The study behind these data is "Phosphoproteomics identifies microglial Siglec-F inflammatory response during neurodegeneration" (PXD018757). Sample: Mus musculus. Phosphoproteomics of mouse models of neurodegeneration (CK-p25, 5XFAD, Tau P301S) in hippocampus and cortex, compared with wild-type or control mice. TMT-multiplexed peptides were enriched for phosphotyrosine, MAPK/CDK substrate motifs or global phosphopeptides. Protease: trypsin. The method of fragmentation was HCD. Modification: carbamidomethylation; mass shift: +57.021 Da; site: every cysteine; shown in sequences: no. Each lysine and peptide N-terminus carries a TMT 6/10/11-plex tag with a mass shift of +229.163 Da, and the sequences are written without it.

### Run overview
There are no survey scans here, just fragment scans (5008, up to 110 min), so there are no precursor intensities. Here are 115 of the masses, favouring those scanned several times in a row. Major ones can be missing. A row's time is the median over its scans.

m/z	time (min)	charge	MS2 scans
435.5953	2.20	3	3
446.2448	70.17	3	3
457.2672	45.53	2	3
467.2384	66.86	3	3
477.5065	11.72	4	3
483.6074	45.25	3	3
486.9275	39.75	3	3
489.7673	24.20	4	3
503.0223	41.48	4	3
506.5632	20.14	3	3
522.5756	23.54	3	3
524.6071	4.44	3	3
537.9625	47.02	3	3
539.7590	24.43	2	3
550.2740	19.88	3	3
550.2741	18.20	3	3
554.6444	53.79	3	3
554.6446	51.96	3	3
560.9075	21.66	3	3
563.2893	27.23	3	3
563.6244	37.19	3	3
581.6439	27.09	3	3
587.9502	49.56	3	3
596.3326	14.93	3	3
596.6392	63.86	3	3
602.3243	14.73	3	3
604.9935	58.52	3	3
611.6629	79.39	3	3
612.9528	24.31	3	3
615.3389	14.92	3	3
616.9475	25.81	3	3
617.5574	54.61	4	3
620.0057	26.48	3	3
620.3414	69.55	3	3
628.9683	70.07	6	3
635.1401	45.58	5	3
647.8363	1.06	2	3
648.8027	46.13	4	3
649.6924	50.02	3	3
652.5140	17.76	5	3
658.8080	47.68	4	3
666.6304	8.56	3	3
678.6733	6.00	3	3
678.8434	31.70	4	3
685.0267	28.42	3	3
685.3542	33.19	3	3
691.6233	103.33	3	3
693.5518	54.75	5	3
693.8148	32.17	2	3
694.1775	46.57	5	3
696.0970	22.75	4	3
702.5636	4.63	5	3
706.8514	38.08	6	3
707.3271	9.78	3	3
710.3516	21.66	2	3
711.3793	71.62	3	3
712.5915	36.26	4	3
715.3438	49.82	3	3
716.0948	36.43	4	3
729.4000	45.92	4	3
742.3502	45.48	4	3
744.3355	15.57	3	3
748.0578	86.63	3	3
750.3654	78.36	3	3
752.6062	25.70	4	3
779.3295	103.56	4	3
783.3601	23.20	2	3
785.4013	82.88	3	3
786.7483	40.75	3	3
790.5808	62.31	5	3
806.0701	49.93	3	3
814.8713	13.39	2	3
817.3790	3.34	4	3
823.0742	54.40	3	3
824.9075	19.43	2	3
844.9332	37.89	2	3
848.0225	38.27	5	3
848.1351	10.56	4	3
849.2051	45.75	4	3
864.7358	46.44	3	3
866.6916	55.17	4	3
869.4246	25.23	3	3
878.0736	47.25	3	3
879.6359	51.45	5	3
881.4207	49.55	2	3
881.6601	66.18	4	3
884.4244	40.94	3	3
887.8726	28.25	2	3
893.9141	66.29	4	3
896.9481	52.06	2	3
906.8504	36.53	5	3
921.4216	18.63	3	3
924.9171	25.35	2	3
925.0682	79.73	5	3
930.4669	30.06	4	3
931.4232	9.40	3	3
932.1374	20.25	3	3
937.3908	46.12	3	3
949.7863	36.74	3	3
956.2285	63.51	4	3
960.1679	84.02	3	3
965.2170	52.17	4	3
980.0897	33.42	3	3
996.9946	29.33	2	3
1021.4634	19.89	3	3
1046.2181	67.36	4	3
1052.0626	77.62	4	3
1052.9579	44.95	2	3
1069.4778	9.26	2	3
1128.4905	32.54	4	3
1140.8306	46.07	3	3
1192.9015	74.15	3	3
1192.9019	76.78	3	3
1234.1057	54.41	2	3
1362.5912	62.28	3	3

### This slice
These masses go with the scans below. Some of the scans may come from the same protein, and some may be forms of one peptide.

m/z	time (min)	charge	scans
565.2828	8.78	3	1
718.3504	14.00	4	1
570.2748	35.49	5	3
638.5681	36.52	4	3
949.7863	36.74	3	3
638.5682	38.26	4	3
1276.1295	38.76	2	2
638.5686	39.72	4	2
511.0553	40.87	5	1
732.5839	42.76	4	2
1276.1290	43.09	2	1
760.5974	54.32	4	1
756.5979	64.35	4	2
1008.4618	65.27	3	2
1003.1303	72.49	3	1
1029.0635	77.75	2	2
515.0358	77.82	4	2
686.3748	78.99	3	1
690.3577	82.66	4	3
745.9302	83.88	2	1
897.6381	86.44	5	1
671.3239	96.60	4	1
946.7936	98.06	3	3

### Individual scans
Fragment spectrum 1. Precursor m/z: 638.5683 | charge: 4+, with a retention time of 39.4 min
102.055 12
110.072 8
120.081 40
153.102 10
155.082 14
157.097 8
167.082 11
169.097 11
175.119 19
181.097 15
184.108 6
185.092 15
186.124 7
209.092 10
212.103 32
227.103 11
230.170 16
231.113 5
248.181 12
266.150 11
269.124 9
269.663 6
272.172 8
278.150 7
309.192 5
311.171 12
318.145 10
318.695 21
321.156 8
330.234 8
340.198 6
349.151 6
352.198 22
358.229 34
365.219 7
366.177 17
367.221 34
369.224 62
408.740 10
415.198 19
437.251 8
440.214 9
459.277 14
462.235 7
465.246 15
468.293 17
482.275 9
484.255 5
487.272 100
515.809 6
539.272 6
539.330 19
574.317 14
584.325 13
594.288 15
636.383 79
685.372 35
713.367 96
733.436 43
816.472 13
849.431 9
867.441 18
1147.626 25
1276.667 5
What it could be:
- QEPEPGPNVEPSFT[+79.9663]PPAVPPR: near certain
From: Microtubule-associated protein 1A (Map1a, Q9QYR6)
Fragment ions:
102.055 12 E immonium
110.072 8 ?
120.081 40 F immonium
153.102 10 ?
155.082 14 int PG
157.097 8 int PS-CO
167.082 11 int PS-H2O
169.097 11 int PA
175.119 19 y1
181.097 15 ?
184.108 6 int PN-CO
185.092 15 int PS
186.124 7 ?
209.092 10 int EP-H2O
212.103 32 int PN
227.103 11 int EP
230.170 16 cleaved tag
231.113 5 ?
248.181 12 ?
266.150 11 int PPA
269.124 9 int GPN
269.663 6 ?
272.172 8 y2
278.150 7 ?
309.192 5 ?
311.171 12 int PNV
318.145 10 ?
318.695 21 y6²⁺
321.156 8 ?
330.234 8 a1
340.198 6 ?
349.151 6 ?
352.198 22 y3-NH3
358.229 34 b1
365.219 7 int PPAV
366.177 17 int PGPN
367.221 34 y7²⁺
369.224 62 y3
408.740 10 y8-H3PO4²⁺
415.198 19 ?
437.251 8 ?
440.214 9 int PNVE
459.277 14 a2
462.235 7 ?
465.246 15 int PGPNV
468.293 17 y4
482.275 9 y9-H3PO4²⁺
484.255 5 ?
487.272 100 b2
515.809 6 ?
539.272 6 ?
539.330 19 y5
574.317 14 y11-H3PO4²⁺
584.325 13 b3
594.288 15 int PGPNVE
636.383 79 y6
685.372 35 a4
713.367 96 b4
733.436 43 y7
816.472 13 y8-H3PO4
849.431 9 b6-H2O
867.441 18 b6
1147.626 25 y11-H3PO4
1276.667 5 y12-H3PO4

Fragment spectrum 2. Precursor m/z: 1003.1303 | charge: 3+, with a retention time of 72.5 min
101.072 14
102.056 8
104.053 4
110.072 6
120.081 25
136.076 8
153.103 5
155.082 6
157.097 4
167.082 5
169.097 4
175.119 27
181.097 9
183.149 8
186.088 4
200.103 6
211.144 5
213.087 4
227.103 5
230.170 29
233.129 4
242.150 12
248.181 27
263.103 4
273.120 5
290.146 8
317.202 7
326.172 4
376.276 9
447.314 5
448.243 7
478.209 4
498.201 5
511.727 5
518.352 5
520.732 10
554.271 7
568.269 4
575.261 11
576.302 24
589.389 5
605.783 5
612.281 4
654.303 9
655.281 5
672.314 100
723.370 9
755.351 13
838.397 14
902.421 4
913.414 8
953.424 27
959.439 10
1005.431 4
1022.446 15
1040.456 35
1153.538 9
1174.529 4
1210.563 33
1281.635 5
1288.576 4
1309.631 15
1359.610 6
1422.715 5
What it could be:
- SMQFDDSIGVLQANSQGFT[+79.9663]PPGMDR: near certain
From: Calcium-activated potassium channel subunit alpha-1 (Kcnma1, Q08460)
Fragment ions:
101.072 14 Q immonium
102.056 8 ?
104.053 4 M immonium
110.072 6 ?
120.081 25 F immonium
136.076 8 ?
153.103 5 ?
155.082 6 int PG
157.097 4 int GV
167.082 5 ?
169.097 4 ?
175.119 27 y1
181.097 9 ?
183.149 8 ?
186.088 4 int AN
200.103 6 int QA
211.144 5 ?
213.087 4 ?
227.103 5 ?
230.170 29 cleaved tag
233.129 4 ?
242.150 12 int LQ
248.181 27 ?
263.103 4 int FD
273.120 5 y2-NH3
290.146 8 y2
317.202 7 b1
326.172 4 ?
376.276 9 ?
447.314 5 ?
448.243 7 b2
478.209 4 y4
498.201 5 int PPGMD
511.727 5 ?
518.352 5 ?
520.732 10 ?
554.271 7 ?
568.269 4 ?
575.261 11 y5
576.302 24 b3
589.389 5 ?
605.783 5 ?
612.281 4 ?
654.303 9 y6-H2O
655.281 5 y6-NH3
672.314 100 y6
723.370 9 b4
755.351 13 y7-H3PO4
838.397 14 b5
902.421 4 y8-H3PO4
913.414 8 ?
953.424 27 b6
959.439 10 y9-H3PO4
1005.431 4 ?
1022.446 15 b7-H2O
1040.456 35 b7
1153.538 9 b8
1174.529 4 y11-H3PO4
1210.563 33 b9
1281.635 5 a10
1288.576 4 y12-H3PO4
1309.631 15 b10
1359.610 6 y13-H3PO4
1422.715 5 b11

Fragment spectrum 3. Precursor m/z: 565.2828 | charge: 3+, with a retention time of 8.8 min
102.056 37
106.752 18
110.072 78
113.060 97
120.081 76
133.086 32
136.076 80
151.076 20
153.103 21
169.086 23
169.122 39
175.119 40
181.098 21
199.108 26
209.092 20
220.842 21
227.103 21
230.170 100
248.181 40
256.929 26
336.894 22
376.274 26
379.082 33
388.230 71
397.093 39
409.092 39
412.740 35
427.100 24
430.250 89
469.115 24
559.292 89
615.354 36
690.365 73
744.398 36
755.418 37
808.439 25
What it could be:
- EAELT[+79.9663]PENIAAAR: near certain
From: Microtubule-associated protein 1A (Map1a, Q9QYR6)
Fragment ions:
102.056 37 E immonium
106.752 18 ?
110.072 78 ?
113.060 97 ?
120.081 76 ?
133.086 32 ?
136.076 80 ?
151.076 20 ?
153.103 21 ?
169.086 23 ?
169.122 39 ?
175.119 40 y1
181.098 21 ?
199.108 26 ?
209.092 20 ?
220.842 21 ?
227.103 21 ?
230.170 100 cleaved tag
248.181 40 ?
256.929 26 ?
336.894 22 ?
376.274 26 ?
379.082 33 ?
388.230 71 y4
397.093 39 ?
409.092 39 ?
412.740 35 ?
427.100 24 ?
430.250 89 b2
469.115 24 ?
559.292 89 b3
615.354 36 y6
690.365 73 ?
744.398 36 y7
755.418 37 b5-H3PO4
808.439 25 ?

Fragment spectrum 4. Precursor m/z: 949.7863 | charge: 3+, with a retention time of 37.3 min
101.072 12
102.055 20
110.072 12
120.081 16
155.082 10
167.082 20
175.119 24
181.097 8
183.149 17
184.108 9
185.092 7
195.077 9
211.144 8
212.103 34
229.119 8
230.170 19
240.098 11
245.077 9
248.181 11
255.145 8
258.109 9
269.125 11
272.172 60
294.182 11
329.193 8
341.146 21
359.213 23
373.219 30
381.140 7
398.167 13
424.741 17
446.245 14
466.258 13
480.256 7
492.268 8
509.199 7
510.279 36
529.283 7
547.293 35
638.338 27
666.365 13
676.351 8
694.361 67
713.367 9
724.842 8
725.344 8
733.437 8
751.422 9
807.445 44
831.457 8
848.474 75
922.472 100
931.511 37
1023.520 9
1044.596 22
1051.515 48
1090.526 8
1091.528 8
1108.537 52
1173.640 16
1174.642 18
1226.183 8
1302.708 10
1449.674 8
What it could be:
- ESTFLDEGPNEQEIT[+79.9663]PLQHTPR: near certain
From: Microtubule-associated protein 1A (Map1a, Q9QYR6)
Fragment ions:
101.072 12 Q immonium
102.055 20 E immonium
110.072 12 H immonium
120.081 16 F immonium
155.082 10 int GP
167.082 20 ?
175.119 24 y1
181.097 8 ?
183.149 17 int PL-CO
184.108 9 int PN-CO
185.092 7 ?
195.077 9 ?
211.144 8 int PL
212.103 34 int PN
229.119 8 int LD
230.170 19 cleaved tag
240.098 11 int EQ-H2O
245.077 9 int DE
248.181 11 ?
255.145 8 y2-NH3
258.109 9 int EQ
269.125 11 int GPN
272.172 60 y2
294.182 11 ?
329.193 8 ?
341.146 21 int PNE
359.213 23 b1
373.219 30 y3
381.140 7 ?
398.167 13 int EGPN
424.741 17 y7²⁺
446.245 14 b2
466.258 13 y8-H3PO4²⁺
480.256 7 int LQHT
492.268 8 y4-H2O
509.199 7 ?
510.279 36 y4
529.283 7 b3-H2O
547.293 35 b3
638.338 27 y5
666.365 13 a4
676.351 8 b4-H2O
694.361 67 b4
713.367 9 ?
724.842 8 ?
725.344 8 ?
733.437 8 ?
751.422 9 y6
807.445 44 b5
831.457 8 ?
848.474 75 y7
922.472 100 b6
931.511 37 y8-H3PO4
1023.520 9 a7
1044.596 22 y9-H3PO4
1051.515 48 b7
1090.526 8 b8-H2O
1091.528 8 b8-H2O M+1
1108.537 52 b8
1173.640 16 y10-H3PO4
1174.642 18 y10-H3PO4 M+1
1226.183 8 ?
1302.708 10 ?
1449.674 8 ?

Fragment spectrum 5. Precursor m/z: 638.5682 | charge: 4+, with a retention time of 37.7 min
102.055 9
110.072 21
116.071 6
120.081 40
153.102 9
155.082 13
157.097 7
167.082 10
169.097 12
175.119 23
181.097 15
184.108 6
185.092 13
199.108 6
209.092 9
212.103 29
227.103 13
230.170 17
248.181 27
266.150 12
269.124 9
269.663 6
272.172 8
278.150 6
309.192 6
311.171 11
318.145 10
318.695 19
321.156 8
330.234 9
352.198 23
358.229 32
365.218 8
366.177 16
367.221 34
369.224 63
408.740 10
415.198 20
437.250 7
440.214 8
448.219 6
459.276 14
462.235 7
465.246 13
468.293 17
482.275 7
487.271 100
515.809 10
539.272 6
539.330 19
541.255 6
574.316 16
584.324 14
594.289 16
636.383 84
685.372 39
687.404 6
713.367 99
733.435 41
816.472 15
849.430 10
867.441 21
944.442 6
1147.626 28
The same precursor as scan 1, but 2 min earlier. Recurring here: that scan's y2, y3, y4, y5, y6, y6²⁺, y7 and y7²⁺.
What it could be:
- QEPEPGPNVEPSFT[+79.9663]PPAVPPR: near certain
From: Microtubule-associated protein 1A (Map1a, Q9QYR6)
Fragment ions:
102.055 9 E immonium
110.072 21 ?
116.071 6 ?
120.081 40 F immonium
153.102 9 ?
155.082 13 int PG
157.097 7 int PS-CO
167.082 10 int PS-H2O
169.097 12 int PA
175.119 23 y1
181.097 15 ?
184.108 6 int PN-CO
185.092 13 int PS
199.108 6 int EP-CO
209.092 9 int EP-H2O
212.103 29 int PN
227.103 13 int EP
230.170 17 cleaved tag
248.181 27 ?
266.150 12 int PPA
269.124 9 int GPN
269.663 6 ?
272.172 8 y2
278.150 6 ?
309.192 6 ?
311.171 11 int PNV
318.145 10 ?
318.695 19 y6²⁺
321.156 8 ?
330.234 9 a1
352.198 23 y3-NH3
358.229 32 b1
365.218 8 int PPAV
366.177 16 int PGPN
367.221 34 y7²⁺
369.224 63 y3
408.740 10 y8-H3PO4²⁺
415.198 20 ?
437.250 7 ?
440.214 8 int PNVE
448.219 6 ?
459.276 14 a2
462.235 7 ?
465.246 13 int PGPNV
468.293 17 y4
482.275 7 y9-H3PO4²⁺
487.271 100 b2
515.809 10 ?
539.272 6 ?
539.330 19 y5
541.255 6 ?
574.316 16 y11-H3PO4²⁺
584.324 14 b3
594.289 16 int PGPNVE
636.383 84 y6
685.372 39 a4
687.404 6 ?
713.367 99 b4
733.435 41 y7
816.472 15 y8-H3PO4
849.430 10 b6-H2O
867.441 21 b6
944.442 6 ?
1147.626 28 y11-H3PO4

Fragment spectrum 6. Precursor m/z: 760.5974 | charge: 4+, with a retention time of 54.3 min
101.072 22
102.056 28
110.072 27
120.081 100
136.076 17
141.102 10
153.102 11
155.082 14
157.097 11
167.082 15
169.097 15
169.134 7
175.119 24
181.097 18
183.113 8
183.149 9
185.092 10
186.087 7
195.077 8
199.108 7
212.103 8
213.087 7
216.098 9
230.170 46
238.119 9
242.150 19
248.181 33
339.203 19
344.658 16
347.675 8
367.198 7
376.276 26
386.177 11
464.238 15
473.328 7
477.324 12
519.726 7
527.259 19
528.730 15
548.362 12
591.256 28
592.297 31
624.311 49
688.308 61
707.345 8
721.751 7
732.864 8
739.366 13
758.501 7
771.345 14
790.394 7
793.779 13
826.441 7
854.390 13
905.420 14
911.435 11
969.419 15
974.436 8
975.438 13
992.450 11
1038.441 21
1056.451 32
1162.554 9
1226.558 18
What it could be:
- SM[+15.9949]QFDDSIGVLQANSQGFT[+79.9663]PPGM[+15.9949]DR: near certain
From: Calcium-activated potassium channel subunit alpha-1 (Kcnma1, Q08460)
Fragment ions:
101.072 22 Q immonium
102.056 28 ?
110.072 27 ?
120.081 100 F immonium
136.076 17 ?
141.102 10 ?
153.102 11 ?
155.082 14 int PG
157.097 11 int GV
167.082 15 ?
169.097 15 ?
169.134 7 ?
175.119 24 y1
181.097 18 ?
183.113 8 ?
183.149 9 ?
185.092 10 ?
186.087 7 int AN
195.077 8 ?
199.108 7 ?
212.103 8 ?
213.087 7 ?
216.098 9 int SQ
230.170 46 cleaved tag
238.119 9 ?
242.150 19 int LQ
248.181 33 ?
339.203 19 ?
344.658 16 y6²⁺
347.675 8 ?
367.198 7 ?
376.276 26 ?
386.177 11 y7-H3PO4²⁺
464.238 15 b2
473.328 7 ?
477.324 12 ?
519.726 7 ?
527.259 19 y5-CH4SO
528.730 15 ?
548.362 12 ?
591.256 28 y5
592.297 31 b3
624.311 49 y6-CH4SO
688.308 61 y6
707.345 8 ?
721.751 7 ?
732.864 8 ?
739.366 13 b4
758.501 7 ?
771.345 14 y7-H3PO4
790.394 7 b5-CH4SO
793.779 13 ?
826.441 7 ?
854.390 13 b5
905.420 14 b6-CH4SO
911.435 11 ?
969.419 15 b6
974.436 8 ?
975.438 13 y9-H3PO4
992.450 11 y18²⁺
1038.441 21 b7-H2O
1056.451 32 b7
1162.554 9 b9-CH4SO
1226.558 18 b9

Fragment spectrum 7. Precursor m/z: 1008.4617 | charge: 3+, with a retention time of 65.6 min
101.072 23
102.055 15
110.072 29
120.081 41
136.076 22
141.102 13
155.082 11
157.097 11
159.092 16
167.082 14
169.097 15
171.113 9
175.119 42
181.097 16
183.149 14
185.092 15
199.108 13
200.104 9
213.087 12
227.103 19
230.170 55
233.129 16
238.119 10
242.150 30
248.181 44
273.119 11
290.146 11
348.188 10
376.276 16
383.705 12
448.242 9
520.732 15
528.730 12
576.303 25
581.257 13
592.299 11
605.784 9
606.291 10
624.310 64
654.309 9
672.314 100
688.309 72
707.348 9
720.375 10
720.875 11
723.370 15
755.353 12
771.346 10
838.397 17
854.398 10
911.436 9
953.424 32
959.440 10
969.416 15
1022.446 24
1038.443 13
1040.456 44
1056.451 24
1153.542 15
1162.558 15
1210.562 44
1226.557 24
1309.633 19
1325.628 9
Compared with scan 6, the neutral mass is about 16.00 Da lighter. Shared peaks include scan 6's y1 and y6. Moved by the same mass: scan 6's b2 to 448.24, b3 to 576.30, b4 to 723.37, b5 to 838.40, b6 to 953.42.
What it could be:
- SMQFDDSIGVLQANSQGFT[+79.9663]PPGM[+15.9949]DR: very likely
From: Calcium-activated potassium channel subunit alpha-1 (Kcnma1, Q08460)
Fragment ions:
101.072 23 Q immonium
102.055 15 ?
110.072 29 ?
120.081 41 F immonium
136.076 22 ?
141.102 13 ?
155.082 11 ?
157.097 11 ?
159.092 16 ?
167.082 14 ?
169.097 15 ?
171.113 9 ?
175.119 42 y1
181.097 16 ?
183.149 14 ?
185.092 15 ?
199.108 13 ?
200.104 9 ?
213.087 12 ?
227.103 19 ?
230.170 55 cleaved tag
233.129 16 ?
238.119 10 ?
242.150 30 ?
248.181 44 ?
273.119 11 y2-NH3
290.146 11 y2
348.188 10 ?
376.276 16 ?
383.705 12 ?
448.242 9 b2
520.732 15 ?
528.730 12 ?
576.303 25 b3
581.257 13 ?
592.299 11 ?
605.784 9 ?
606.291 10 ?
624.310 64 y6-CH4SO
654.309 9 ?
672.314 100 ?
688.309 72 y6
707.348 9 ?
720.375 10 ?
720.875 11 ?
723.370 15 b4
755.353 12 ?
771.346 10 y7-H3PO4
838.397 17 b5
854.398 10 ?
911.436 9 ?
953.424 32 b6
959.440 10 ?
969.416 15 ?
1022.446 24 b7-H2O
1038.443 13 ?
1040.456 44 b7
1056.451 24 ?
1153.542 15 b8
1162.558 15 ?
1210.562 44 b9
1226.557 24 ?
1309.633 19 b10
1325.628 9 ?

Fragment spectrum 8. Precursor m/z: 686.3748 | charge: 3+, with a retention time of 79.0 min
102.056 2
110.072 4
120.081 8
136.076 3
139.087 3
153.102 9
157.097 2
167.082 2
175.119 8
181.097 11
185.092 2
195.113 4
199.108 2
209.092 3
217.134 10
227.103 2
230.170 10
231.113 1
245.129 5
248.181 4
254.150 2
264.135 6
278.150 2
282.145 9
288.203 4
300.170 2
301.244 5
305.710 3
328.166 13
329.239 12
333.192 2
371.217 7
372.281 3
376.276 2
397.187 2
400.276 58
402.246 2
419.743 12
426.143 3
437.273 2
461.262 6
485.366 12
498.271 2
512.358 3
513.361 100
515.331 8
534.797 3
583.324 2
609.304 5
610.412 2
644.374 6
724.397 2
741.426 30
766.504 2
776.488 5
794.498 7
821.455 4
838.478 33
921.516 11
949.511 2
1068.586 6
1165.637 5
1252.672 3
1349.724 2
What it could be:
- VAIPPSPFT[+79.9663]PPELNLR: near certain
From: Family with sequence similarity 217, member B (Fam217b, A2AJW5)
Fragment ions:
102.056 2 E immonium
110.072 4 ?
120.081 8 F immonium
136.076 3 ?
139.087 3 ?
153.102 9 ?
157.097 2 int PS-CO
167.082 2 int PS-H2O
175.119 8 y1
181.097 11 ?
185.092 2 int PS
195.113 4 int PP
199.108 2 int PE-CO
209.092 3 int PE-H2O
217.134 10 int PF-CO
227.103 2 int PE
230.170 10 cleaved tag
231.113 1 ?
245.129 5 int PF
248.181 4 ?
254.150 2 ?
264.135 6 int PPS-H2O
278.150 2 ?
282.145 9 int PPS
288.203 4 y2
300.170 2 ?
301.244 5 a1
305.710 3 ?
328.166 13 ?
329.239 12 b1
333.192 2 ?
371.217 7 y6²⁺
372.281 3 a2
376.276 2 ?
397.187 2 ?
400.276 58 b2
402.246 2 y3
419.743 12 y7²⁺
426.143 3 int PFT[+79.9663]
437.273 2 ?
461.262 6 y8-H3PO4²⁺
485.366 12 a3
498.271 2 ?
512.358 3 ?
513.361 100 b3
515.331 8 y4
534.797 3 y9-H3PO4²⁺
583.324 2 y10-H3PO4²⁺
609.304 5 ?
610.412 2 b4
644.374 6 y5
724.397 2 y6-NH3
741.426 30 y6
766.504 2 a6
776.488 5 b6-H2O
794.498 7 b6
821.455 4 y7-NH3
838.478 33 y7
921.516 11 y8-H3PO4
949.511 2 ?
1068.586 6 y9-H3PO4
1165.637 5 y10-H3PO4
1252.672 3 y11-H3PO4
1349.724 2 y12-H3PO4

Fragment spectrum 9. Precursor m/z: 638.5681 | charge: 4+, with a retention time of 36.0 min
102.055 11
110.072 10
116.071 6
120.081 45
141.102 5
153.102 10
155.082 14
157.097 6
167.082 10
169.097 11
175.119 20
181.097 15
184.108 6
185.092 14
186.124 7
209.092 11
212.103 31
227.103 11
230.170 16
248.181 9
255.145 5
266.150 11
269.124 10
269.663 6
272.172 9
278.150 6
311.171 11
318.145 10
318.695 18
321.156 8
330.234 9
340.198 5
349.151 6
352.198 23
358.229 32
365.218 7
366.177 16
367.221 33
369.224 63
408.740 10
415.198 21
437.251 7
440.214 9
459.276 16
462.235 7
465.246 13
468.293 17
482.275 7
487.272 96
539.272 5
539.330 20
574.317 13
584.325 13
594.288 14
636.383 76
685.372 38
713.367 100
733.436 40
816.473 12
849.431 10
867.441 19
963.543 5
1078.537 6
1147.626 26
Same precursor as scan 5, but 2 min earlier. Recurring here: that scan's y2, y3, y4, y5, y6, y6²⁺, y7 and y7²⁺.
What it could be:
- QEPEPGPNVEPSFT[+79.9663]PPAVPPR: near certain
From: Microtubule-associated protein 1A (Map1a, Q9QYR6)
Fragment ions:
102.055 11 E immonium
110.072 10 ?
116.071 6 ?
120.081 45 F immonium
141.102 5 int PA-CO
153.102 10 ?
155.082 14 int PG
157.097 6 int PS-CO
167.082 10 int PS-H2O
169.097 11 int PA
175.119 20 y1
181.097 15 ?
184.108 6 int PN-CO
185.092 14 int PS
186.124 7 ?
209.092 11 int EP-H2O
212.103 31 int PN
227.103 11 int EP
230.170 16 cleaved tag
248.181 9 ?
255.145 5 y2-NH3
266.150 11 int PPA
269.124 10 int GPN
269.663 6 ?
272.172 9 y2
278.150 6 ?
311.171 11 int PNV
318.145 10 ?
318.695 18 y6²⁺
321.156 8 ?
330.234 9 a1
340.198 5 ?
349.151 6 ?
352.198 23 y3-NH3
358.229 32 b1
365.218 7 int PPAV
366.177 16 int PGPN
367.221 33 y7²⁺
369.224 63 y3
408.740 10 y8-H3PO4²⁺
415.198 21 ?
437.251 7 ?
440.214 9 int PNVE
459.276 16 a2
462.235 7 ?
465.246 13 int PGPNV
468.293 17 y4
482.275 7 y9-H3PO4²⁺
487.272 96 b2
539.272 5 ?
539.330 20 y5
574.317 13 y11-H3PO4²⁺
584.325 13 b3
594.288 14 int PGPNVE
636.383 76 y6
685.372 38 a4
713.367 100 b4
733.436 40 y7
816.473 12 y8-H3PO4
849.431 10 b6-H2O
867.441 19 b6
963.543 5 y9-H3PO4
1078.537 6 b8
1147.626 26 y11-H3PO4

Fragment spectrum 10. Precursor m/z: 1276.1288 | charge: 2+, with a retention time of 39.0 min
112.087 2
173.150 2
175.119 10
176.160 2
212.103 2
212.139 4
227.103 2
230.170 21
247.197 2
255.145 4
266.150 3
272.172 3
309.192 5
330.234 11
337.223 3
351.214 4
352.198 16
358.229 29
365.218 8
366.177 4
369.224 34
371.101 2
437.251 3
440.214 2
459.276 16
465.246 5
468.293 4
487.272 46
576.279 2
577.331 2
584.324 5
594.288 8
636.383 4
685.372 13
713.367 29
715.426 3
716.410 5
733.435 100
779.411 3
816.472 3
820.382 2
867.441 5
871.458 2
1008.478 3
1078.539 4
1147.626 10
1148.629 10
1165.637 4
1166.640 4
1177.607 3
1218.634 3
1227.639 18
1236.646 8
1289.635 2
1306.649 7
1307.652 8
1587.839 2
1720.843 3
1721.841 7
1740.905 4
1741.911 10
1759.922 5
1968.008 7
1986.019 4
Same neutral mass as scan 9, at another charge, but 3 min later. The peaks in common include that scan's b6, b8, y1, y2, y3, y4, y6 and y7.
What it could be:
- QEPEPGPNVEPSFT[+79.9663]PPAVPPR: very likely
From: Microtubule-associated protein 1A (Map1a, Q9QYR6)
Fragment ions:
112.087 2 R-NH3 immonium
173.150 2 ?
175.119 10 y1
176.160 2 ?
212.103 2 int PN
212.139 4 ?
227.103 2 int EP
230.170 21 cleaved tag
247.197 2 ?
255.145 4 y2-NH3
266.150 3 int PPA
272.172 3 y2
309.192 5 ?
330.234 11 a1
337.223 3 ?
351.214 4 y3-H2O
352.198 16 y3-NH3
358.229 29 b1
365.218 8 int PPAV
366.177 4 int PGPN
369.224 34 y3
371.101 2 ?
437.251 3 ?
440.214 2 int PNVE
459.276 16 a2
465.246 5 int PGPNV
468.293 4 y4
487.272 46 b2
576.279 2 ?
577.331 2 ?
584.324 5 b3
594.288 8 int PGPNVE
636.383 4 y6
685.372 13 a4
713.367 29 b4
715.426 3 ?
716.410 5 y7-NH3
733.435 100 y7
779.411 3 ?
816.472 3 y8-H3PO4
820.382 2 ?
867.441 5 b6
871.458 2 ?
1008.478 3 ?
1078.539 4 b8
1147.626 10 y11-H3PO4
1148.629 10 y11-H3PO4 M+1
1165.637 4 ?
1166.640 4 ?
1177.607 3 b9
1218.634 3 ?
1227.639 18 ?
1236.646 8 ?
1289.635 2 ?
1306.649 7 b10
1307.652 8 b10 M+1
1587.839 2 ?
1720.843 3 b14-H3PO4
1721.841 7 ?
1740.905 4 y17-H3PO4
1741.911 10 ?
1759.922 5 ?
1968.008 7 ?
1986.019 4 ?

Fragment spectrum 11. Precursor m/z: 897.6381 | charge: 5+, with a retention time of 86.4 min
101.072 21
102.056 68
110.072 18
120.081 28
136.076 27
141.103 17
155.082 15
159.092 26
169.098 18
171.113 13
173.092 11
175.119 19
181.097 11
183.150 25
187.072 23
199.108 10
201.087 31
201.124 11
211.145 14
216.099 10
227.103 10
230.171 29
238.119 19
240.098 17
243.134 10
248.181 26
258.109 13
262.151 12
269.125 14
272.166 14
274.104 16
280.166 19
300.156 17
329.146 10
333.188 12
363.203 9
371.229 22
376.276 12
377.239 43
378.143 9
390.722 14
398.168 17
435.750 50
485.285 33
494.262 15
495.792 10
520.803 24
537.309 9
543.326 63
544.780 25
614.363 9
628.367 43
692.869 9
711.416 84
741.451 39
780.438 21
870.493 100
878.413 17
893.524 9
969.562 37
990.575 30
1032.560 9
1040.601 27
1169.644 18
What it could be:
- FPPGLEVAEQSSGELGPGNEPAAHSLWDLT[+79.9663]PLS[+79.9663]PAPLASR: toss-up
- FPPGLEVAEQSSGELGPGNEPAAHS[+79.9663]LWDLTPLS[+79.9663]PAPLASR: long shot
- FPPGLEVAEQSS[+79.9663]GELGPGNEPAAHSLWDLTPLS[+79.9663]PAPLASR: long shot
From: Microtubule-associated protein 1A (Map1a, Q9QYR6)
Fragment ions, assuming the first:
101.072 21 Q immonium
102.056 68 E immonium
110.072 18 H immonium
120.081 28 F immonium
136.076 27 ?
141.103 17 int PA-CO
155.082 15 int PG
159.092 26 W immonium
169.098 18 int PA
171.113 13 int GL
173.092 11 int AE-CO
175.119 19 y1
181.097 11 ?
183.150 25 int PL-CO
187.072 23 int GE
199.108 10 int EP-CO
201.087 31 int AE
201.124 11 int SL
211.145 14 int PL
216.099 10 int QS
227.103 10 int EP
230.171 29 cleaved tag
238.119 19 ?
240.098 17 int EQ-H2O
243.134 10 int LE
248.181 26 ?
258.109 13 int EQ
262.151 12 y2
269.125 14 int PGN
272.166 14 y5²⁺
274.104 16 int SGE
280.166 19 ?
300.156 17 int GLE
329.146 10 int AEQ
333.188 12 y3
363.203 9 ?
371.229 22 ?
376.276 12 ?
377.239 43 b1
378.143 9 int PLS[+79.9663]
390.722 14 y8-H3PO4²⁺
398.168 17 int PGNE
435.750 50 ?
485.285 33 ?
494.262 15 int PPGLE
495.792 10 y10-H3PO4²⁺
520.803 24 ?
537.309 9 ?
543.326 63 y5
544.780 25 y10²⁺
614.363 9 y6
628.367 43 b4
692.869 9 ?
711.416 84 y7
741.451 39 b5
780.438 21 y8-H3PO4
870.493 100 b6
878.413 17 y8
893.524 9 y9-H3PO4
969.562 37 b7
990.575 30 y10-H3PO4
1032.560 9 ?
1040.601 27 b8
1169.644 18 b9

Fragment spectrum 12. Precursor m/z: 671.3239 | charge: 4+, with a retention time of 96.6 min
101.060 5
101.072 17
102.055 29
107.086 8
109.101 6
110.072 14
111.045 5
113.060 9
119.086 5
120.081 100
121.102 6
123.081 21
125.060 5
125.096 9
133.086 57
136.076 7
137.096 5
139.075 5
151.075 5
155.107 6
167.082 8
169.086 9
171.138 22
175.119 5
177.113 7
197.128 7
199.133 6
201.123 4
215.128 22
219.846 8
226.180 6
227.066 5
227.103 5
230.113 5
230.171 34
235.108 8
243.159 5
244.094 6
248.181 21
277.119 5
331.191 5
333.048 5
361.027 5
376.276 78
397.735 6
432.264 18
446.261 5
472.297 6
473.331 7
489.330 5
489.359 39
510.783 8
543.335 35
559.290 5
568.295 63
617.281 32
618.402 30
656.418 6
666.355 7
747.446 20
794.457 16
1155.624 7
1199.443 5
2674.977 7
What it could be:
- ELALS[+79.9663]S[+79.9663]PEDLTQDFEELK: very likely
From: Microtubule-associated protein 1A (Map1a, Q9QYR6)
Fragment ions:
101.060 5 ?
101.072 17 Q immonium
102.055 29 E immonium
107.086 8 ?
109.101 6 ?
110.072 14 ?
111.045 5 ?
113.060 9 ?
119.086 5 ?
120.081 100 F immonium
121.102 6 ?
123.081 21 ?
125.060 5 ?
125.096 9 ?
133.086 57 ?
136.076 7 ?
137.096 5 ?
139.075 5 ?
151.075 5 ?
155.107 6 ?
167.082 8 ?
169.086 9 ?
171.138 22 ?
175.119 5 ?
177.113 7 ?
197.128 7 ?
199.133 6 ?
201.123 4 ?
215.128 22 ?
219.846 8 ?
226.180 6 ?
227.066 5 ?
227.103 5 ?
230.113 5 ?
230.171 34 cleaved tag
235.108 8 ?
243.159 5 ?
244.094 6 ?
248.181 21 ?
277.119 5 ?
331.191 5 ?
333.048 5 ?
361.027 5 ?
376.276 78 y1
397.735 6 ?
432.264 18 ?
446.261 5 ?
472.297 6 b2
473.331 7 ?
489.330 5 ?
489.359 39 y2
510.783 8 ?
543.335 35 b3
559.290 5 ?
568.295 63 ?
617.281 32 ?
618.402 30 y3
656.418 6 b4
666.355 7 ?
747.446 20 y4
794.457 16 ?
1155.624 7 ?
1199.443 5 ?
2674.977 7 ?

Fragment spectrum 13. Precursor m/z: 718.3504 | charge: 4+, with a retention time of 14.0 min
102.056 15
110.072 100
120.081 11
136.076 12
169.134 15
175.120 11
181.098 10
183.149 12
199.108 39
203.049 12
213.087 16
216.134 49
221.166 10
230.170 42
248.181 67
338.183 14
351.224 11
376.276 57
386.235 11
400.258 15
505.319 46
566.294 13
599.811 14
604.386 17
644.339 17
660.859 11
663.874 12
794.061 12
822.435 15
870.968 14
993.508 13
What it could be: no peptide assigned

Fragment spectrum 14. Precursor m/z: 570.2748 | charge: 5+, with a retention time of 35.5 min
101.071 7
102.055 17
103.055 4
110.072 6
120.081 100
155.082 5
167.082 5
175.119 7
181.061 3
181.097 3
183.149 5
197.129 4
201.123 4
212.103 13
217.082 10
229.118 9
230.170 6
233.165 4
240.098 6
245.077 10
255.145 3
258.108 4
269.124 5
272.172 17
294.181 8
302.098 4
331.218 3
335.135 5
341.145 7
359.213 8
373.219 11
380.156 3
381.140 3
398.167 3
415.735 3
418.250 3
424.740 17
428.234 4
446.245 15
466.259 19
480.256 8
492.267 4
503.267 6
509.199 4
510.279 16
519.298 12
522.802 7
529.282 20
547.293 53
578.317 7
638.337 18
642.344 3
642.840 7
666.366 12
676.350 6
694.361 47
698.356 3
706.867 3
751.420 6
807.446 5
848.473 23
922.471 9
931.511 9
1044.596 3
The same neutral mass as scan 4, in a different charge state, but 2 min earlier. The peaks in common include scan 4's y1, y2, y3, y4, y5, y6, y7 and y7²⁺.
What it could be:
- ESTFLDEGPNEQEIT[+79.9663]PLQHTPR: near certain
From: Microtubule-associated protein 1A (Map1a, Q9QYR6)
Fragment ions:
101.071 7 Q immonium
102.055 17 E immonium
103.055 4 ?
110.072 6 H immonium
120.081 100 F immonium
155.082 5 int GP
167.082 5 ?
175.119 7 y1
181.061 3 ?
181.097 3 ?
183.149 5 ?
197.129 4 ?
201.123 4 int LD-CO
212.103 13 int PN
217.082 10 int DE-CO
229.118 9 int LD
230.170 6 cleaved tag
233.165 4 ?
240.098 6 int EQ-H2O
245.077 10 int DE
255.145 3 y2-NH3
258.108 4 int EQ
269.124 5 int GPN
272.172 17 y2
294.181 8 ?
302.098 4 int DEG
331.218 3 a1
335.135 5 ?
341.145 7 int PNE
359.213 8 b1
373.219 11 y3
380.156 3 ?
381.140 3 ?
398.167 3 int EGPN
415.735 3 y7-H2O²⁺
418.250 3 a2
424.740 17 y7²⁺
428.234 4 b2-H2O
446.245 15 b2
466.259 19 y8-H3PO4²⁺
480.256 8 int LQHT
492.267 4 y4-H2O
503.267 6 ?
509.199 4 ?
510.279 16 y4
519.298 12 a3
522.802 7 y9-H3PO4²⁺
529.282 20 b3-H2O
547.293 53 b3
578.317 7 ?
638.337 18 y5
642.344 3 ?
642.840 7 ?
666.366 12 a4
676.350 6 b4-H2O
694.361 47 b4
698.356 3 ?
706.867 3 ?
751.420 6 y6
807.446 5 b5
848.473 23 y7
922.471 9 b6
931.511 9 y8-H3PO4
1044.596 3 y9-H3PO4

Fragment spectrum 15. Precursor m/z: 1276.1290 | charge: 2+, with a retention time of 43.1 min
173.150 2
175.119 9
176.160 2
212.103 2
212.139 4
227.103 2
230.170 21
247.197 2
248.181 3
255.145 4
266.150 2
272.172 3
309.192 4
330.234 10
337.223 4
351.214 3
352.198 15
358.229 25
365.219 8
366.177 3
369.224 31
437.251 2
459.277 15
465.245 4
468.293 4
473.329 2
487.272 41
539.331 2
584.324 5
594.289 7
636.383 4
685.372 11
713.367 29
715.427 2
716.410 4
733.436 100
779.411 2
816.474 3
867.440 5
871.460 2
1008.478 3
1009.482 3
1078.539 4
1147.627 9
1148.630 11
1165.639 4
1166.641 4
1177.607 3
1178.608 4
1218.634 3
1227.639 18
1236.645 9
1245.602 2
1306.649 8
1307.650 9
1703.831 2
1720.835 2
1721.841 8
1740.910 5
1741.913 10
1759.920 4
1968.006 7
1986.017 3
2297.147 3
Same neutral mass as scan 9, in a different charge state, but 7 min later. Shared peaks include that scan's b8, y1, y2, y3, y4, y5, y6 and y7.
What it could be:
- QEPEPGPNVEPSFT[+79.9663]PPAVPPR: very likely
From: Microtubule-associated protein 1A (Map1a, Q9QYR6)
Fragment ions:
173.150 2 ?
175.119 9 y1
176.160 2 ?
212.103 2 int PN
212.139 4 ?
227.103 2 int EP
230.170 21 cleaved tag
247.197 2 ?
248.181 3 ?
255.145 4 y2-NH3
266.150 2 int PPA
272.172 3 y2
309.192 4 ?
330.234 10 a1
337.223 4 ?
351.214 3 y3-H2O
352.198 15 y3-NH3
358.229 25 b1
365.219 8 int PPAV
366.177 3 int PGPN
369.224 31 y3
437.251 2 ?
459.277 15 a2
465.245 4 int PGPNV
468.293 4 y4
473.329 2 ?
487.272 41 b2
539.331 2 y5
584.324 5 b3
594.289 7 int PGPNVE
636.383 4 y6
685.372 11 a4
713.367 29 b4
715.427 2 ?
716.410 4 y7-NH3
733.436 100 y7
779.411 2 ?
816.474 3 y8-H3PO4
867.440 5 b6
871.460 2 ?
1008.478 3 ?
1009.482 3 ?
1078.539 4 b8
1147.627 9 y11-H3PO4
1148.630 11 y11-H3PO4 M+1
1165.639 4 ?
1166.641 4 ?
1177.607 3 b9
1178.608 4 b9 M+1
1218.634 3 ?
1227.639 18 ?
1236.645 9 ?
1245.602 2 y11
1306.649 8 b10
1307.650 9 b10 M+1
1703.831 2 ?
1720.835 2 b14-H3PO4
1721.841 8 ?
1740.910 5 y17-H3PO4
1741.913 10 ?
1759.920 4 ?
1968.006 7 ?
1986.017 3 ?
2297.147 3 ?

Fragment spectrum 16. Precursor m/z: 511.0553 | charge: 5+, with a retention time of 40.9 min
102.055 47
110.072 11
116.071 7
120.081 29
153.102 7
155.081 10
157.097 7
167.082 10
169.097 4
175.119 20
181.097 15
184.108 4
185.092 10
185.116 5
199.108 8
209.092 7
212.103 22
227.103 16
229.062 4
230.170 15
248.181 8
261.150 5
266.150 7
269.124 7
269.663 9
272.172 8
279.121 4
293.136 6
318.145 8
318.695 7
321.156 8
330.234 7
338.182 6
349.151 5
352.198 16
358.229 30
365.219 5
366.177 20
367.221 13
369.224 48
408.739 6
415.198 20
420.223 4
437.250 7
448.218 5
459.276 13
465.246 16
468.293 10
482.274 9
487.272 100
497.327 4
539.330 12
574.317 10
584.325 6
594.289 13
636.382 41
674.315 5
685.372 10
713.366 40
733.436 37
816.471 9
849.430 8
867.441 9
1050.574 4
Same neutral mass as scan 10, in a different charge state, but 2 min later. The peaks in common include scan 10's b4, b6, y1, y2, y3, y4, y6 and y7.
What it could be:
- QEPEPGPNVEPSFT[+79.9663]PPAVPPR: near certain
From: Microtubule-associated protein 1A (Map1a, Q9QYR6)
Fragment ions:
102.055 47 E immonium
110.072 11 ?
116.071 7 ?
120.081 29 F immonium
153.102 7 ?
155.081 10 int PG
157.097 7 int PS-CO
167.082 10 int PS-H2O
169.097 4 int PA
175.119 20 y1
181.097 15 ?
184.108 4 int PN-CO
185.092 10 int PS
185.116 5 y3²⁺
199.108 8 int EP-CO
209.092 7 int EP-H2O
212.103 22 int PN
227.103 16 int EP
229.062 4 ?
230.170 15 cleaved tag
248.181 8 ?
261.150 5 ?
266.150 7 int PPA
269.124 7 int GPN
269.663 9 ?
272.172 8 y2
279.121 4 ?
293.136 6 ?
318.145 8 ?
318.695 7 y6²⁺
321.156 8 ?
330.234 7 a1
338.182 6 ?
349.151 5 ?
352.198 16 y3-NH3
358.229 30 b1
365.219 5 int PPAV
366.177 20 int PGPN
367.221 13 y7²⁺
369.224 48 y3
408.739 6 y8-H3PO4²⁺
415.198 20 ?
420.223 4 ?
437.250 7 ?
448.218 5 ?
459.276 13 a2
465.246 16 int PGPNV
468.293 10 y4
482.274 9 y9-H3PO4²⁺
487.272 100 b2
497.327 4 ?
539.330 12 y5
574.317 10 y11-H3PO4²⁺
584.325 6 b3
594.289 13 int PGPNVE
636.382 41 y6
674.315 5 ?
685.372 10 a4
713.366 40 b4
733.436 37 y7
816.471 9 y8-H3PO4
849.430 8 b6-H2O
867.441 9 b6
1050.574 4 y10-H3PO4

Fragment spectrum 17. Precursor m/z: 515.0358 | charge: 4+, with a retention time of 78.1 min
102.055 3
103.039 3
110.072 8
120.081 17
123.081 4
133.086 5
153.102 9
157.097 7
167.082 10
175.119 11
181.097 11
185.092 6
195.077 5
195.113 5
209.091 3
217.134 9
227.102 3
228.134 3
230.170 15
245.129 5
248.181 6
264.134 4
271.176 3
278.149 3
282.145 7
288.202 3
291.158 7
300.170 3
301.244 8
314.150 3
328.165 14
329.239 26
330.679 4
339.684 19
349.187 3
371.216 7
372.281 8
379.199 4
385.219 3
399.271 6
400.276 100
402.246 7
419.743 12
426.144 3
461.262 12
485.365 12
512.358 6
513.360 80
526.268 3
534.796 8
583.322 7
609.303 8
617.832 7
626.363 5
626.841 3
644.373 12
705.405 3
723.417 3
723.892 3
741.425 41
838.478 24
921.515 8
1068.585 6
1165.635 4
Same neutral mass as scan 8, at another charge. Recurring here: that scan's y1, y2, y3, y5, y6, y6²⁺, y7 and y7²⁺.
What it could be:
- VAIPPSPFT[+79.9663]PPELNLR: near certain
From: Family with sequence similarity 217, member B (Fam217b, A2AJW5)
Fragment ions:
102.055 3 E immonium
103.039 3 ?
110.072 8 ?
120.081 17 F immonium
123.081 4 ?
133.086 5 ?
153.102 9 ?
157.097 7 int PS-CO
167.082 10 int PS-H2O
175.119 11 y1
181.097 11 ?
185.092 6 int PS
195.077 5 ?
195.113 5 int PP
209.091 3 int PE-H2O
217.134 9 int PF-CO
227.102 3 int PE
228.134 3 int LN
230.170 15 cleaved tag
245.129 5 int PF
248.181 6 ?
264.134 4 int PPS-H2O
271.176 3 y2-NH3
278.149 3 ?
282.145 7 int PPS
288.202 3 y2
291.158 7 ?
300.170 3 ?
301.244 8 a1
314.150 3 ?
328.165 14 ?
329.239 26 b1
330.679 4 ?
339.684 19 ?
349.187 3 ?
371.216 7 y6²⁺
372.281 8 a2
379.199 4 int PPSP
385.219 3 y3-NH3
399.271 6 ?
400.276 100 b2
402.246 7 y3
419.743 12 y7²⁺
426.144 3 int PFT[+79.9663]
461.262 12 y8-H3PO4²⁺
485.365 12 a3
512.358 6 ?
513.360 80 b3
526.268 3 int PPSPF
534.796 8 y9-H3PO4²⁺
583.322 7 y10-H3PO4²⁺
609.303 8 ?
617.832 7 ?
626.363 5 y5-H2O
626.841 3 y11-H3PO4²⁺
644.373 12 y5
705.405 3 ?
723.417 3 y6-H2O
723.892 3 y13-H3PO4²⁺
741.425 41 y6
838.478 24 y7
921.515 8 y8-H3PO4
1068.585 6 y9-H3PO4
1165.635 4 y10-H3PO4

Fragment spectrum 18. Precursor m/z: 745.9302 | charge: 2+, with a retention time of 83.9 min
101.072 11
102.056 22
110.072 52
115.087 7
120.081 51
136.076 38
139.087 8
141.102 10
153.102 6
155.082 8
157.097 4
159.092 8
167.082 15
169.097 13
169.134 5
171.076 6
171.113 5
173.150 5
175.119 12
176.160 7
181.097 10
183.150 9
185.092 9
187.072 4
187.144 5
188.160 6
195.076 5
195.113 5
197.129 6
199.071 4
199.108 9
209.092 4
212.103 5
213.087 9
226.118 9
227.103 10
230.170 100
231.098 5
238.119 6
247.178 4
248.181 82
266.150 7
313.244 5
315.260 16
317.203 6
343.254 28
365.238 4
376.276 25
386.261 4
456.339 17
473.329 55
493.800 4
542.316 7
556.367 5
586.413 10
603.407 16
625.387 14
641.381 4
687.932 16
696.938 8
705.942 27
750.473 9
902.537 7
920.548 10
What it could be:
- ILFFST[+79.9663]PK: very likely
- ILFFS[+79.9663]TPK: long shot
From: 26S proteasome non-ATPase regulatory subunit 8 (Psmd8, Q9CX56)
Fragment ions, assuming the first:
101.072 11 ?
102.056 22 ?
110.072 52 ?
115.087 7 ?
120.081 51 F immonium
136.076 38 ?
139.087 8 ?
141.102 10 ?
153.102 6 ?
155.082 8 ?
157.097 4 ?
159.092 8 ?
167.082 15 ?
169.097 13 ?
169.134 5 ?
171.076 6 ?
171.113 5 ?
173.150 5 ?
175.119 12 ?
176.160 7 ?
181.097 10 ?
183.150 9 ?
185.092 9 ?
187.072 4 ?
187.144 5 ?
188.160 6 ?
195.076 5 ?
195.113 5 ?
197.129 6 ?
199.071 4 ?
199.108 9 ?
209.092 4 ?
212.103 5 ?
213.087 9 ?
226.118 9 ?
227.103 10 ?
230.170 100 cleaved tag
231.098 5 ?
238.119 6 ?
247.178 4 ?
248.181 82 ?
266.150 7 ?
313.244 5 ?
315.260 16 a1
317.203 6 ?
343.254 28 b1
365.238 4 ?
376.276 25 y1
386.261 4 ?
456.339 17 b2
473.329 55 y2
493.800 4 ?
542.316 7 ?
556.367 5 y3-H3PO4
586.413 10 ?
603.407 16 b3
625.387 14 ?
641.381 4 ?
687.932 16 ?
696.938 8 p-H3PO4²⁺
705.942 27 ?
750.473 9 b4
902.537 7 ?
920.548 10 b6-H3PO4

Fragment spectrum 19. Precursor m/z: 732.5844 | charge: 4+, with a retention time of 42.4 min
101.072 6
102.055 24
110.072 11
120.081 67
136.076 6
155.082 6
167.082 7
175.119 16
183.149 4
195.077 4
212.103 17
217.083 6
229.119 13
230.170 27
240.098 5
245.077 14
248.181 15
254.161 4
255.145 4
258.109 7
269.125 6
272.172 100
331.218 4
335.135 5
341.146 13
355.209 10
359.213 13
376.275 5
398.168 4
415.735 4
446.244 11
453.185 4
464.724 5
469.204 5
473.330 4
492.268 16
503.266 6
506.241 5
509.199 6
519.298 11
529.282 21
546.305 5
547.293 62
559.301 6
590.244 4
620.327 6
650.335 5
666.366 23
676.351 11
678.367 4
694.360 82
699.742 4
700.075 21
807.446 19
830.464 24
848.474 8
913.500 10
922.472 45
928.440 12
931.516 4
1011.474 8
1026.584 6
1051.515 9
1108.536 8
Relative to scan 14, this peptide measures about 79.97 Da heavier. Shared peaks include scan 14's b1, b2, b3, b4, b5, b6, y1 and y2. Moved by the same mass, divided by the ion's charge: scan 14's y3 to 453.19, y4 to 590.24, y7 to 928.44, y7²⁺ to 464.72.
What it could be:
- ESTFLDEGPNEQEIT[+79.9663]PLQHT[+79.9663]PR: near certain
From: Microtubule-associated protein 1A (Map1a, Q9QYR6)
Fragment ions:
101.072 6 Q immonium
102.055 24 E immonium
110.072 11 H immonium
120.081 67 F immonium
136.076 6 ?
155.082 6 int GP
167.082 7 ?
175.119 16 y1
183.149 4 ?
195.077 4 ?
212.103 17 int PN
217.083 6 int DE-CO
229.119 13 int LD
230.170 27 cleaved tag
240.098 5 int EQ-H2O
245.077 14 int DE
248.181 15 ?
254.161 4 y2-H2O
255.145 4 y2-NH3
258.109 7 int EQ
269.125 6 int GPN
272.172 100 y2
331.218 4 a1
335.135 5 ?
341.146 13 int PNE
355.209 10 y3-H3PO4
359.213 13 b1
376.275 5 ?
398.168 4 int EGPN
415.735 4 y7-H3PO4²⁺
446.244 11 b2
453.185 4 y3
464.724 5 y7²⁺
469.204 5 int PNEQ
473.330 4 ?
492.268 16 y4-H3PO4
503.266 6 ?
506.241 5 y8-H3PO4²⁺
509.199 6 ?
519.298 11 a3
529.282 21 b3-H2O
546.305 5 ?
547.293 62 b3
559.301 6 ?
590.244 4 y4
620.327 6 y5-H3PO4
650.335 5 ?
666.366 23 a4
676.351 11 b4-H2O
678.367 4 ?
694.360 82 b4
699.742 4 ?
700.075 21 ?
807.446 19 b5
830.464 24 y7-H3PO4
848.474 8 ?
913.500 10 ?
922.472 45 b6
928.440 12 y7
931.516 4 ?
1011.474 8 y8-H3PO4
1026.584 6 ?
1051.515 9 b7
1108.536 8 b8

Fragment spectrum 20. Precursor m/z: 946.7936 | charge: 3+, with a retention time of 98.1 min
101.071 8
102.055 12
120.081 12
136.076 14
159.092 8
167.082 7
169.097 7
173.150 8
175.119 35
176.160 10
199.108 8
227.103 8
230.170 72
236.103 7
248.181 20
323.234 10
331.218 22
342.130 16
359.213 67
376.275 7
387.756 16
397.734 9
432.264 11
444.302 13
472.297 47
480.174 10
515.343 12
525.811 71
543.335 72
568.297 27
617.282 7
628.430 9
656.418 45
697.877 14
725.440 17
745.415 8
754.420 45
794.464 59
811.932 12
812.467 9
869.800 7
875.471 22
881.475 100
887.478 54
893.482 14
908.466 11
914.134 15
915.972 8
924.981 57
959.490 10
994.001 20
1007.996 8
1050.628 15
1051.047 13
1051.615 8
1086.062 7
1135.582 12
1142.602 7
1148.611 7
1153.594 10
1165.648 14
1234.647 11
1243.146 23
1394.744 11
Against scan 12, this peptide measures about 156.09 Da heavier. Recurring here: scan 12's b2, b3 and b4.
What it could be:
- ELALS[+79.9663]S[+79.9663]PEDLTQDFEELKR: near certain
From: Microtubule-associated protein 1A (Map1a, Q9QYR6)
Fragment ions:
101.071 8 Q immonium
102.055 12 E immonium
120.081 12 F immonium
136.076 14 ?
159.092 8 ?
167.082 7 ?
169.097 7 ?
173.150 8 ?
175.119 35 y1
176.160 10 ?
199.108 8 int PE-CO
227.103 8 int PE
230.170 72 cleaved tag
236.103 7 ?
248.181 20 ?
323.234 10 y3²⁺
331.218 22 a1
342.130 16 int PED
359.213 67 b1
376.275 7 ?
387.756 16 y4²⁺
397.734 9 ?
432.264 11 ?
444.302 13 a2
472.297 47 b2
480.174 10 ?
515.343 12 a3
525.811 71 y6²⁺
543.335 72 b3
568.297 27 ?
617.282 7 ?
628.430 9 y3-NH3
656.418 45 b4
697.877 14 y9²⁺
725.440 17 b5-H3PO4
745.415 8 y10-H2O²⁺
754.420 45 y10²⁺
794.464 59 ?
811.932 12 y11²⁺
812.467 9 ?
869.800 7 ?
875.471 22 ?
881.475 100 ?
887.478 54 ?
893.482 14 ?
908.466 11 ?
914.134 15 p-H3PO4³⁺
915.972 8 y13-H2O²⁺
924.981 57 y13²⁺
959.490 10 y14-H3PO4²⁺
994.001 20 ?
1007.996 8 ?
1050.628 15 ?
1051.047 13 ?
1051.615 8 ?
1086.062 7 ?
1135.582 12 ?
1142.602 7 ?
1148.611 7 y7-NH3
1153.594 10 ?
1165.648 14 y7
1234.647 11 ?
1243.146 23 ?
1394.744 11 y9

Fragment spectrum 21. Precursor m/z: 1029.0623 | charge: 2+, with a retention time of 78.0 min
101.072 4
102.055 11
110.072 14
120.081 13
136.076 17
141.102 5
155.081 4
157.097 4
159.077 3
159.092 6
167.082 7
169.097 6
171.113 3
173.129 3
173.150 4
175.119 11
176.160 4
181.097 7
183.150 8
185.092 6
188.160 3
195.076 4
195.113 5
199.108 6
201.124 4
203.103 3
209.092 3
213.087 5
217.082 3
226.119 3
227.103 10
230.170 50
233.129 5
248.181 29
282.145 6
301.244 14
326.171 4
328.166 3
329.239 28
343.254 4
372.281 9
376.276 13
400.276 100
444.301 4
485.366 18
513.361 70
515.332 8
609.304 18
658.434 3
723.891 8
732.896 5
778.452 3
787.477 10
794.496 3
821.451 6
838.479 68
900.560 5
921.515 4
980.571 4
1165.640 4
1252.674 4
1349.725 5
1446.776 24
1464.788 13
Same neutral mass as scan 17, in a different charge state and at about the same time. Recurring here: that scan's b1, b2, b3, y1 and y7.
What it could be:
- VAIPPSPFT[+79.9663]PPELNLR: near certain
From: Family with sequence similarity 217, member B (Fam217b, A2AJW5)
Fragment ions:
101.072 4 ?
102.055 11 E immonium
110.072 14 ?
120.081 13 F immonium
136.076 17 ?
141.102 5 ?
155.081 4 ?
157.097 4 int PS-CO
159.077 3 ?
159.092 6 ?
167.082 7 int PS-H2O
169.097 6 ?
171.113 3 ?
173.129 3 ?
173.150 4 ?
175.119 11 y1
176.160 4 ?
181.097 7 ?
183.150 8 ?
185.092 6 int PS
188.160 3 ?
195.076 4 ?
195.113 5 int PP
199.108 6 int PE-CO
201.124 4 ?
203.103 3 ?
209.092 3 int PE-H2O
213.087 5 ?
217.082 3 ?
226.119 3 ?
227.103 10 int PE
230.170 50 cleaved tag
233.129 5 ?
248.181 29 ?
282.145 6 int PPS
301.244 14 a1
326.171 4 ?
328.166 3 ?
329.239 28 b1
343.254 4 ?
372.281 9 a2
376.276 13 ?
400.276 100 b2
444.301 4 ?
485.366 18 a3
513.361 70 b3
515.332 8 y4
609.304 18 ?
658.434 3 ?
723.891 8 y13-H3PO4²⁺
732.896 5 ?
778.452 3 ?
787.477 10 ?
794.496 3 b6
821.451 6 y7-NH3
838.479 68 y7
900.560 5 ?
921.515 4 y8-H3PO4
980.571 4 ?
1165.640 4 y10-H3PO4
1252.674 4 y11-H3PO4
1349.725 5 y12-H3PO4
1446.776 24 y13-H3PO4
1464.788 13 ?

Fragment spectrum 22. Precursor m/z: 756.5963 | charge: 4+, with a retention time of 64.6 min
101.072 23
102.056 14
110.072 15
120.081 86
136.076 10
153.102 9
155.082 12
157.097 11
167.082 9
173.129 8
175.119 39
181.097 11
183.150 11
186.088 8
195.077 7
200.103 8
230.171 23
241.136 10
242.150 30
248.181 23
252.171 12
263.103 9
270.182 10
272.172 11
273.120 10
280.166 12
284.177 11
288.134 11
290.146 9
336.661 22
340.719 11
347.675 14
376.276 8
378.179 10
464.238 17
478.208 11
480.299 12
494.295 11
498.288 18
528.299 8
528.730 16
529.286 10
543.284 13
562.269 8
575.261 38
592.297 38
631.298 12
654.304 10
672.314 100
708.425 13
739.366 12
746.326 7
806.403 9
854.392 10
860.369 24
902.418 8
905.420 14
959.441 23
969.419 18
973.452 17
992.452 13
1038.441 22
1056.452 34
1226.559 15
Relative to scan 6, the neutral mass is about 16.00 Da lighter. Shared peaks include scan 6's b2, b3, b4, b5, b6, b7, b9 and y1. Shifted by that mass, divided by the ion's charge: scan 6's y5 to 575.26, y6 to 672.31, y6²⁺ to 336.66.
What it could be:
- SM[+15.9949]QFDDSIGVLQANSQGFT[+79.9663]PPGMDR: near certain
From: Calcium-activated potassium channel subunit alpha-1 (Kcnma1, Q08460)
Fragment ions:
101.072 23 Q immonium
102.056 14 ?
110.072 15 ?
120.081 86 F immonium
136.076 10 ?
153.102 9 ?
155.082 12 int PG
157.097 11 int GV
167.082 9 ?
173.129 8 ?
175.119 39 y1
181.097 11 ?
183.150 11 ?
186.088 8 int AN
195.077 7 ?
200.103 8 int QA
230.171 23 cleaved tag
241.136 10 ?
242.150 30 int LQ
248.181 23 ?
252.171 12 ?
263.103 9 int FD
270.182 10 int IGV
272.172 11 ?
273.120 10 y2-NH3
280.166 12 ?
284.177 11 ?
288.134 11 y5²⁺
290.146 9 y2
336.661 22 y6²⁺
340.719 11 ?
347.675 14 ?
376.276 8 ?
378.179 10 y7-H3PO4²⁺
464.238 17 b2
478.208 11 y4
480.299 12 ?
494.295 11 ?
498.288 18 ?
528.299 8 b3-CH4SO
528.730 16 ?
529.286 10 ?
543.284 13 ?
562.269 8 ?
575.261 38 y5
592.297 38 b3
631.298 12 ?
654.304 10 y6-H2O
672.314 100 y6
708.425 13 ?
739.366 12 b4
746.326 7 ?
806.403 9 ?
854.392 10 b5
860.369 24 ?
902.418 8 y8-H3PO4
905.420 14 b6-CH4SO
959.441 23 y9-H3PO4
969.419 18 b6
973.452 17 ?
992.452 13 b7-CH4SO
1038.441 22 b7-H2O
1056.452 34 b7
1226.559 15 b9

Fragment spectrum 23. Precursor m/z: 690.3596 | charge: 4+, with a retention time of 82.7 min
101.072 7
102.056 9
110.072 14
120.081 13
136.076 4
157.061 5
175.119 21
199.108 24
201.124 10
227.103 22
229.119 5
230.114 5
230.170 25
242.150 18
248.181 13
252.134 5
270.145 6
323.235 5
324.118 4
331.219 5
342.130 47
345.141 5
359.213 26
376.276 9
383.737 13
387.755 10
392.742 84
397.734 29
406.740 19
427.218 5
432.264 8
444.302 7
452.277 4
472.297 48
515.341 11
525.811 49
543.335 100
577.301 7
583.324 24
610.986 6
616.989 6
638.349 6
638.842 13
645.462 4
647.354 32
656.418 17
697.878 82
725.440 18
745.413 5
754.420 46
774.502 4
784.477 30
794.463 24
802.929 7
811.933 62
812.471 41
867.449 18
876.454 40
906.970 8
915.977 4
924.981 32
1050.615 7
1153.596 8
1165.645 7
Relative to scan 20, the neutral mass is about 79.95 Da lighter. Recurring here: that scan's y3²⁺, y4²⁺, y6²⁺, y7, y9²⁺, y10²⁺, y11²⁺ and y13²⁺.
What it could be:
- ELALSS[+79.9663]PEDLTQDFEELKR: toss-up
- ELALS[+79.9663]SPEDLTQDFEELKR: toss-up
From: Microtubule-associated protein 1A (Map1a, Q9QYR6)
Fragment ions, assuming the first:
101.072 7 Q immonium
102.056 9 E immonium
110.072 14 ?
120.081 13 F immonium
136.076 4 ?
157.061 5 ?
175.119 21 y1
199.108 24 int PE-CO
201.124 10 int LS
227.103 22 int PE
229.119 5 int DL
230.114 5 int TQ
230.170 25 cleaved tag
242.150 18 ?
248.181 13 ?
252.134 5 ?
270.145 6 ?
323.235 5 y3²⁺
324.118 4 int PED-H2O
331.219 5 a1
342.130 47 int PED
345.141 5 int TQD
359.213 26 b1
376.276 9 ?
383.737 13 ?
387.755 10 y4²⁺
392.742 84 ?
397.734 29 ?
406.740 19 ?
427.218 5 ?
432.264 8 ?
444.302 7 a2
452.277 4 y5²⁺
472.297 48 b2
515.341 11 a3
525.811 49 y6²⁺
543.335 100 b3
577.301 7 ?
583.324 24 y7²⁺
610.986 6 ?
616.989 6 y13³⁺
638.349 6 y8-H2O²⁺
638.842 13 y8-NH3²⁺
645.462 4 y3
647.354 32 y8²⁺
656.418 17 b4
697.878 82 y9²⁺
725.440 18 b5-H2O
745.413 5 y10-H2O²⁺
754.420 46 y10²⁺
774.502 4 y4
784.477 30 ?
794.463 24 ?
802.929 7 y11-H2O²⁺
811.933 62 y11²⁺
812.471 41 b6-H3PO4
867.449 18 y12-H2O²⁺
876.454 40 y12²⁺
906.970 8 ?
915.977 4 y13-H2O²⁺
924.981 32 y13²⁺
1050.615 7 y6
1153.596 8 b9-H3PO4
1165.645 7 y7

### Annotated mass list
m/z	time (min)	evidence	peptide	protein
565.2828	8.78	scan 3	EAELT[+79.9663]PENIAAAR	Map1a
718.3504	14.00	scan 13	unknown	-
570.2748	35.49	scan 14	ESTFLDEGPNEQEIT[+79.9663]PLQHTPR	Map1a
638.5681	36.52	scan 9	QEPEPGPNVEPSFT[+79.9663]PPAVPPR	Map1a
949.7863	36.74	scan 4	ESTFLDEGPNEQEIT[+79.9663]PLQHTPR	Map1a
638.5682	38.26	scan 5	QEPEPGPNVEPSFT[+79.9663]PPAVPPR	Map1a
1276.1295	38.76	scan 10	QEPEPGPNVEPSFT[+79.9663]PPAVPPR	Map1a
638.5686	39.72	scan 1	QEPEPGPNVEPSFT[+79.9663]PPAVPPR	Map1a
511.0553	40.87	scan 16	QEPEPGPNVEPSFT[+79.9663]PPAVPPR	Map1a
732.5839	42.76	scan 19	ESTFLDEGPNEQEIT[+79.9663]PLQHT[+79.9663]PR	Map1a
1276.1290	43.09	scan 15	QEPEPGPNVEPSFT[+79.9663]PPAVPPR	Map1a
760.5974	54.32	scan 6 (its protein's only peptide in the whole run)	SM[+15.9949]QFDDSIGVLQANSQGFT[+79.9663]PPGM[+15.9949]DR	Kcnma1 (rests on one peptide)
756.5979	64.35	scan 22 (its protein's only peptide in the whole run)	SM[+15.9949]QFDDSIGVLQANSQGFT[+79.9663]PPGMDR	Kcnma1 (rests on one peptide)
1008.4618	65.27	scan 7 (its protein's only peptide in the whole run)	SMQFDDSIGVLQANSQGFT[+79.9663]PPGM[+15.9949]DR	Kcnma1 (rests on one peptide)
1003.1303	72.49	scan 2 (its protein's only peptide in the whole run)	SMQFDDSIGVLQANSQGFT[+79.9663]PPGMDR	Kcnma1 (rests on one peptide)
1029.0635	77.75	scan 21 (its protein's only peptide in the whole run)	VAIPPSPFT[+79.9663]PPELNLR	Fam217b (rests on one peptide)
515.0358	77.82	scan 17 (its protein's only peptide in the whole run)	VAIPPSPFT[+79.9663]PPELNLR	Fam217b (rests on one peptide)
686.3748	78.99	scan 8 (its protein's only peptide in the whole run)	VAIPPSPFT[+79.9663]PPELNLR	Fam217b (rests on one peptide)
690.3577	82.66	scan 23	ELALSS[+79.9663]PEDLTQDFEELKR (site uncertain)	Map1a
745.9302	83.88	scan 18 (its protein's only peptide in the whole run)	ILFFST[+79.9663]PK (site uncertain)	Psmd8 (rests on one peptide)
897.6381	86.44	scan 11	FPPGLEVAEQSSGELGPGNEPAAHSLWDLT[+79.9663]PLS[+79.9663]PAPLASR (site uncertain)	Map1a
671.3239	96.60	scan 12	ELALS[+79.9663]S[+79.9663]PEDLTQDFEELK	Map1a
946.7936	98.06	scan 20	ELALS[+79.9663]S[+79.9663]PEDLTQDFEELKR	Map1a

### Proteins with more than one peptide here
- Scans 1, 3, 4, 5, 9, 10, 11, 12, 14, 15, 16, 19, 20 and 23: 6 peptides of Microtubule-associated protein 1A (Map1a, Q9QYR6). These scans cover residues 522-540, 629-641, 1698-1719, 2018-2038 and 2249-2288 of its 2776 residues.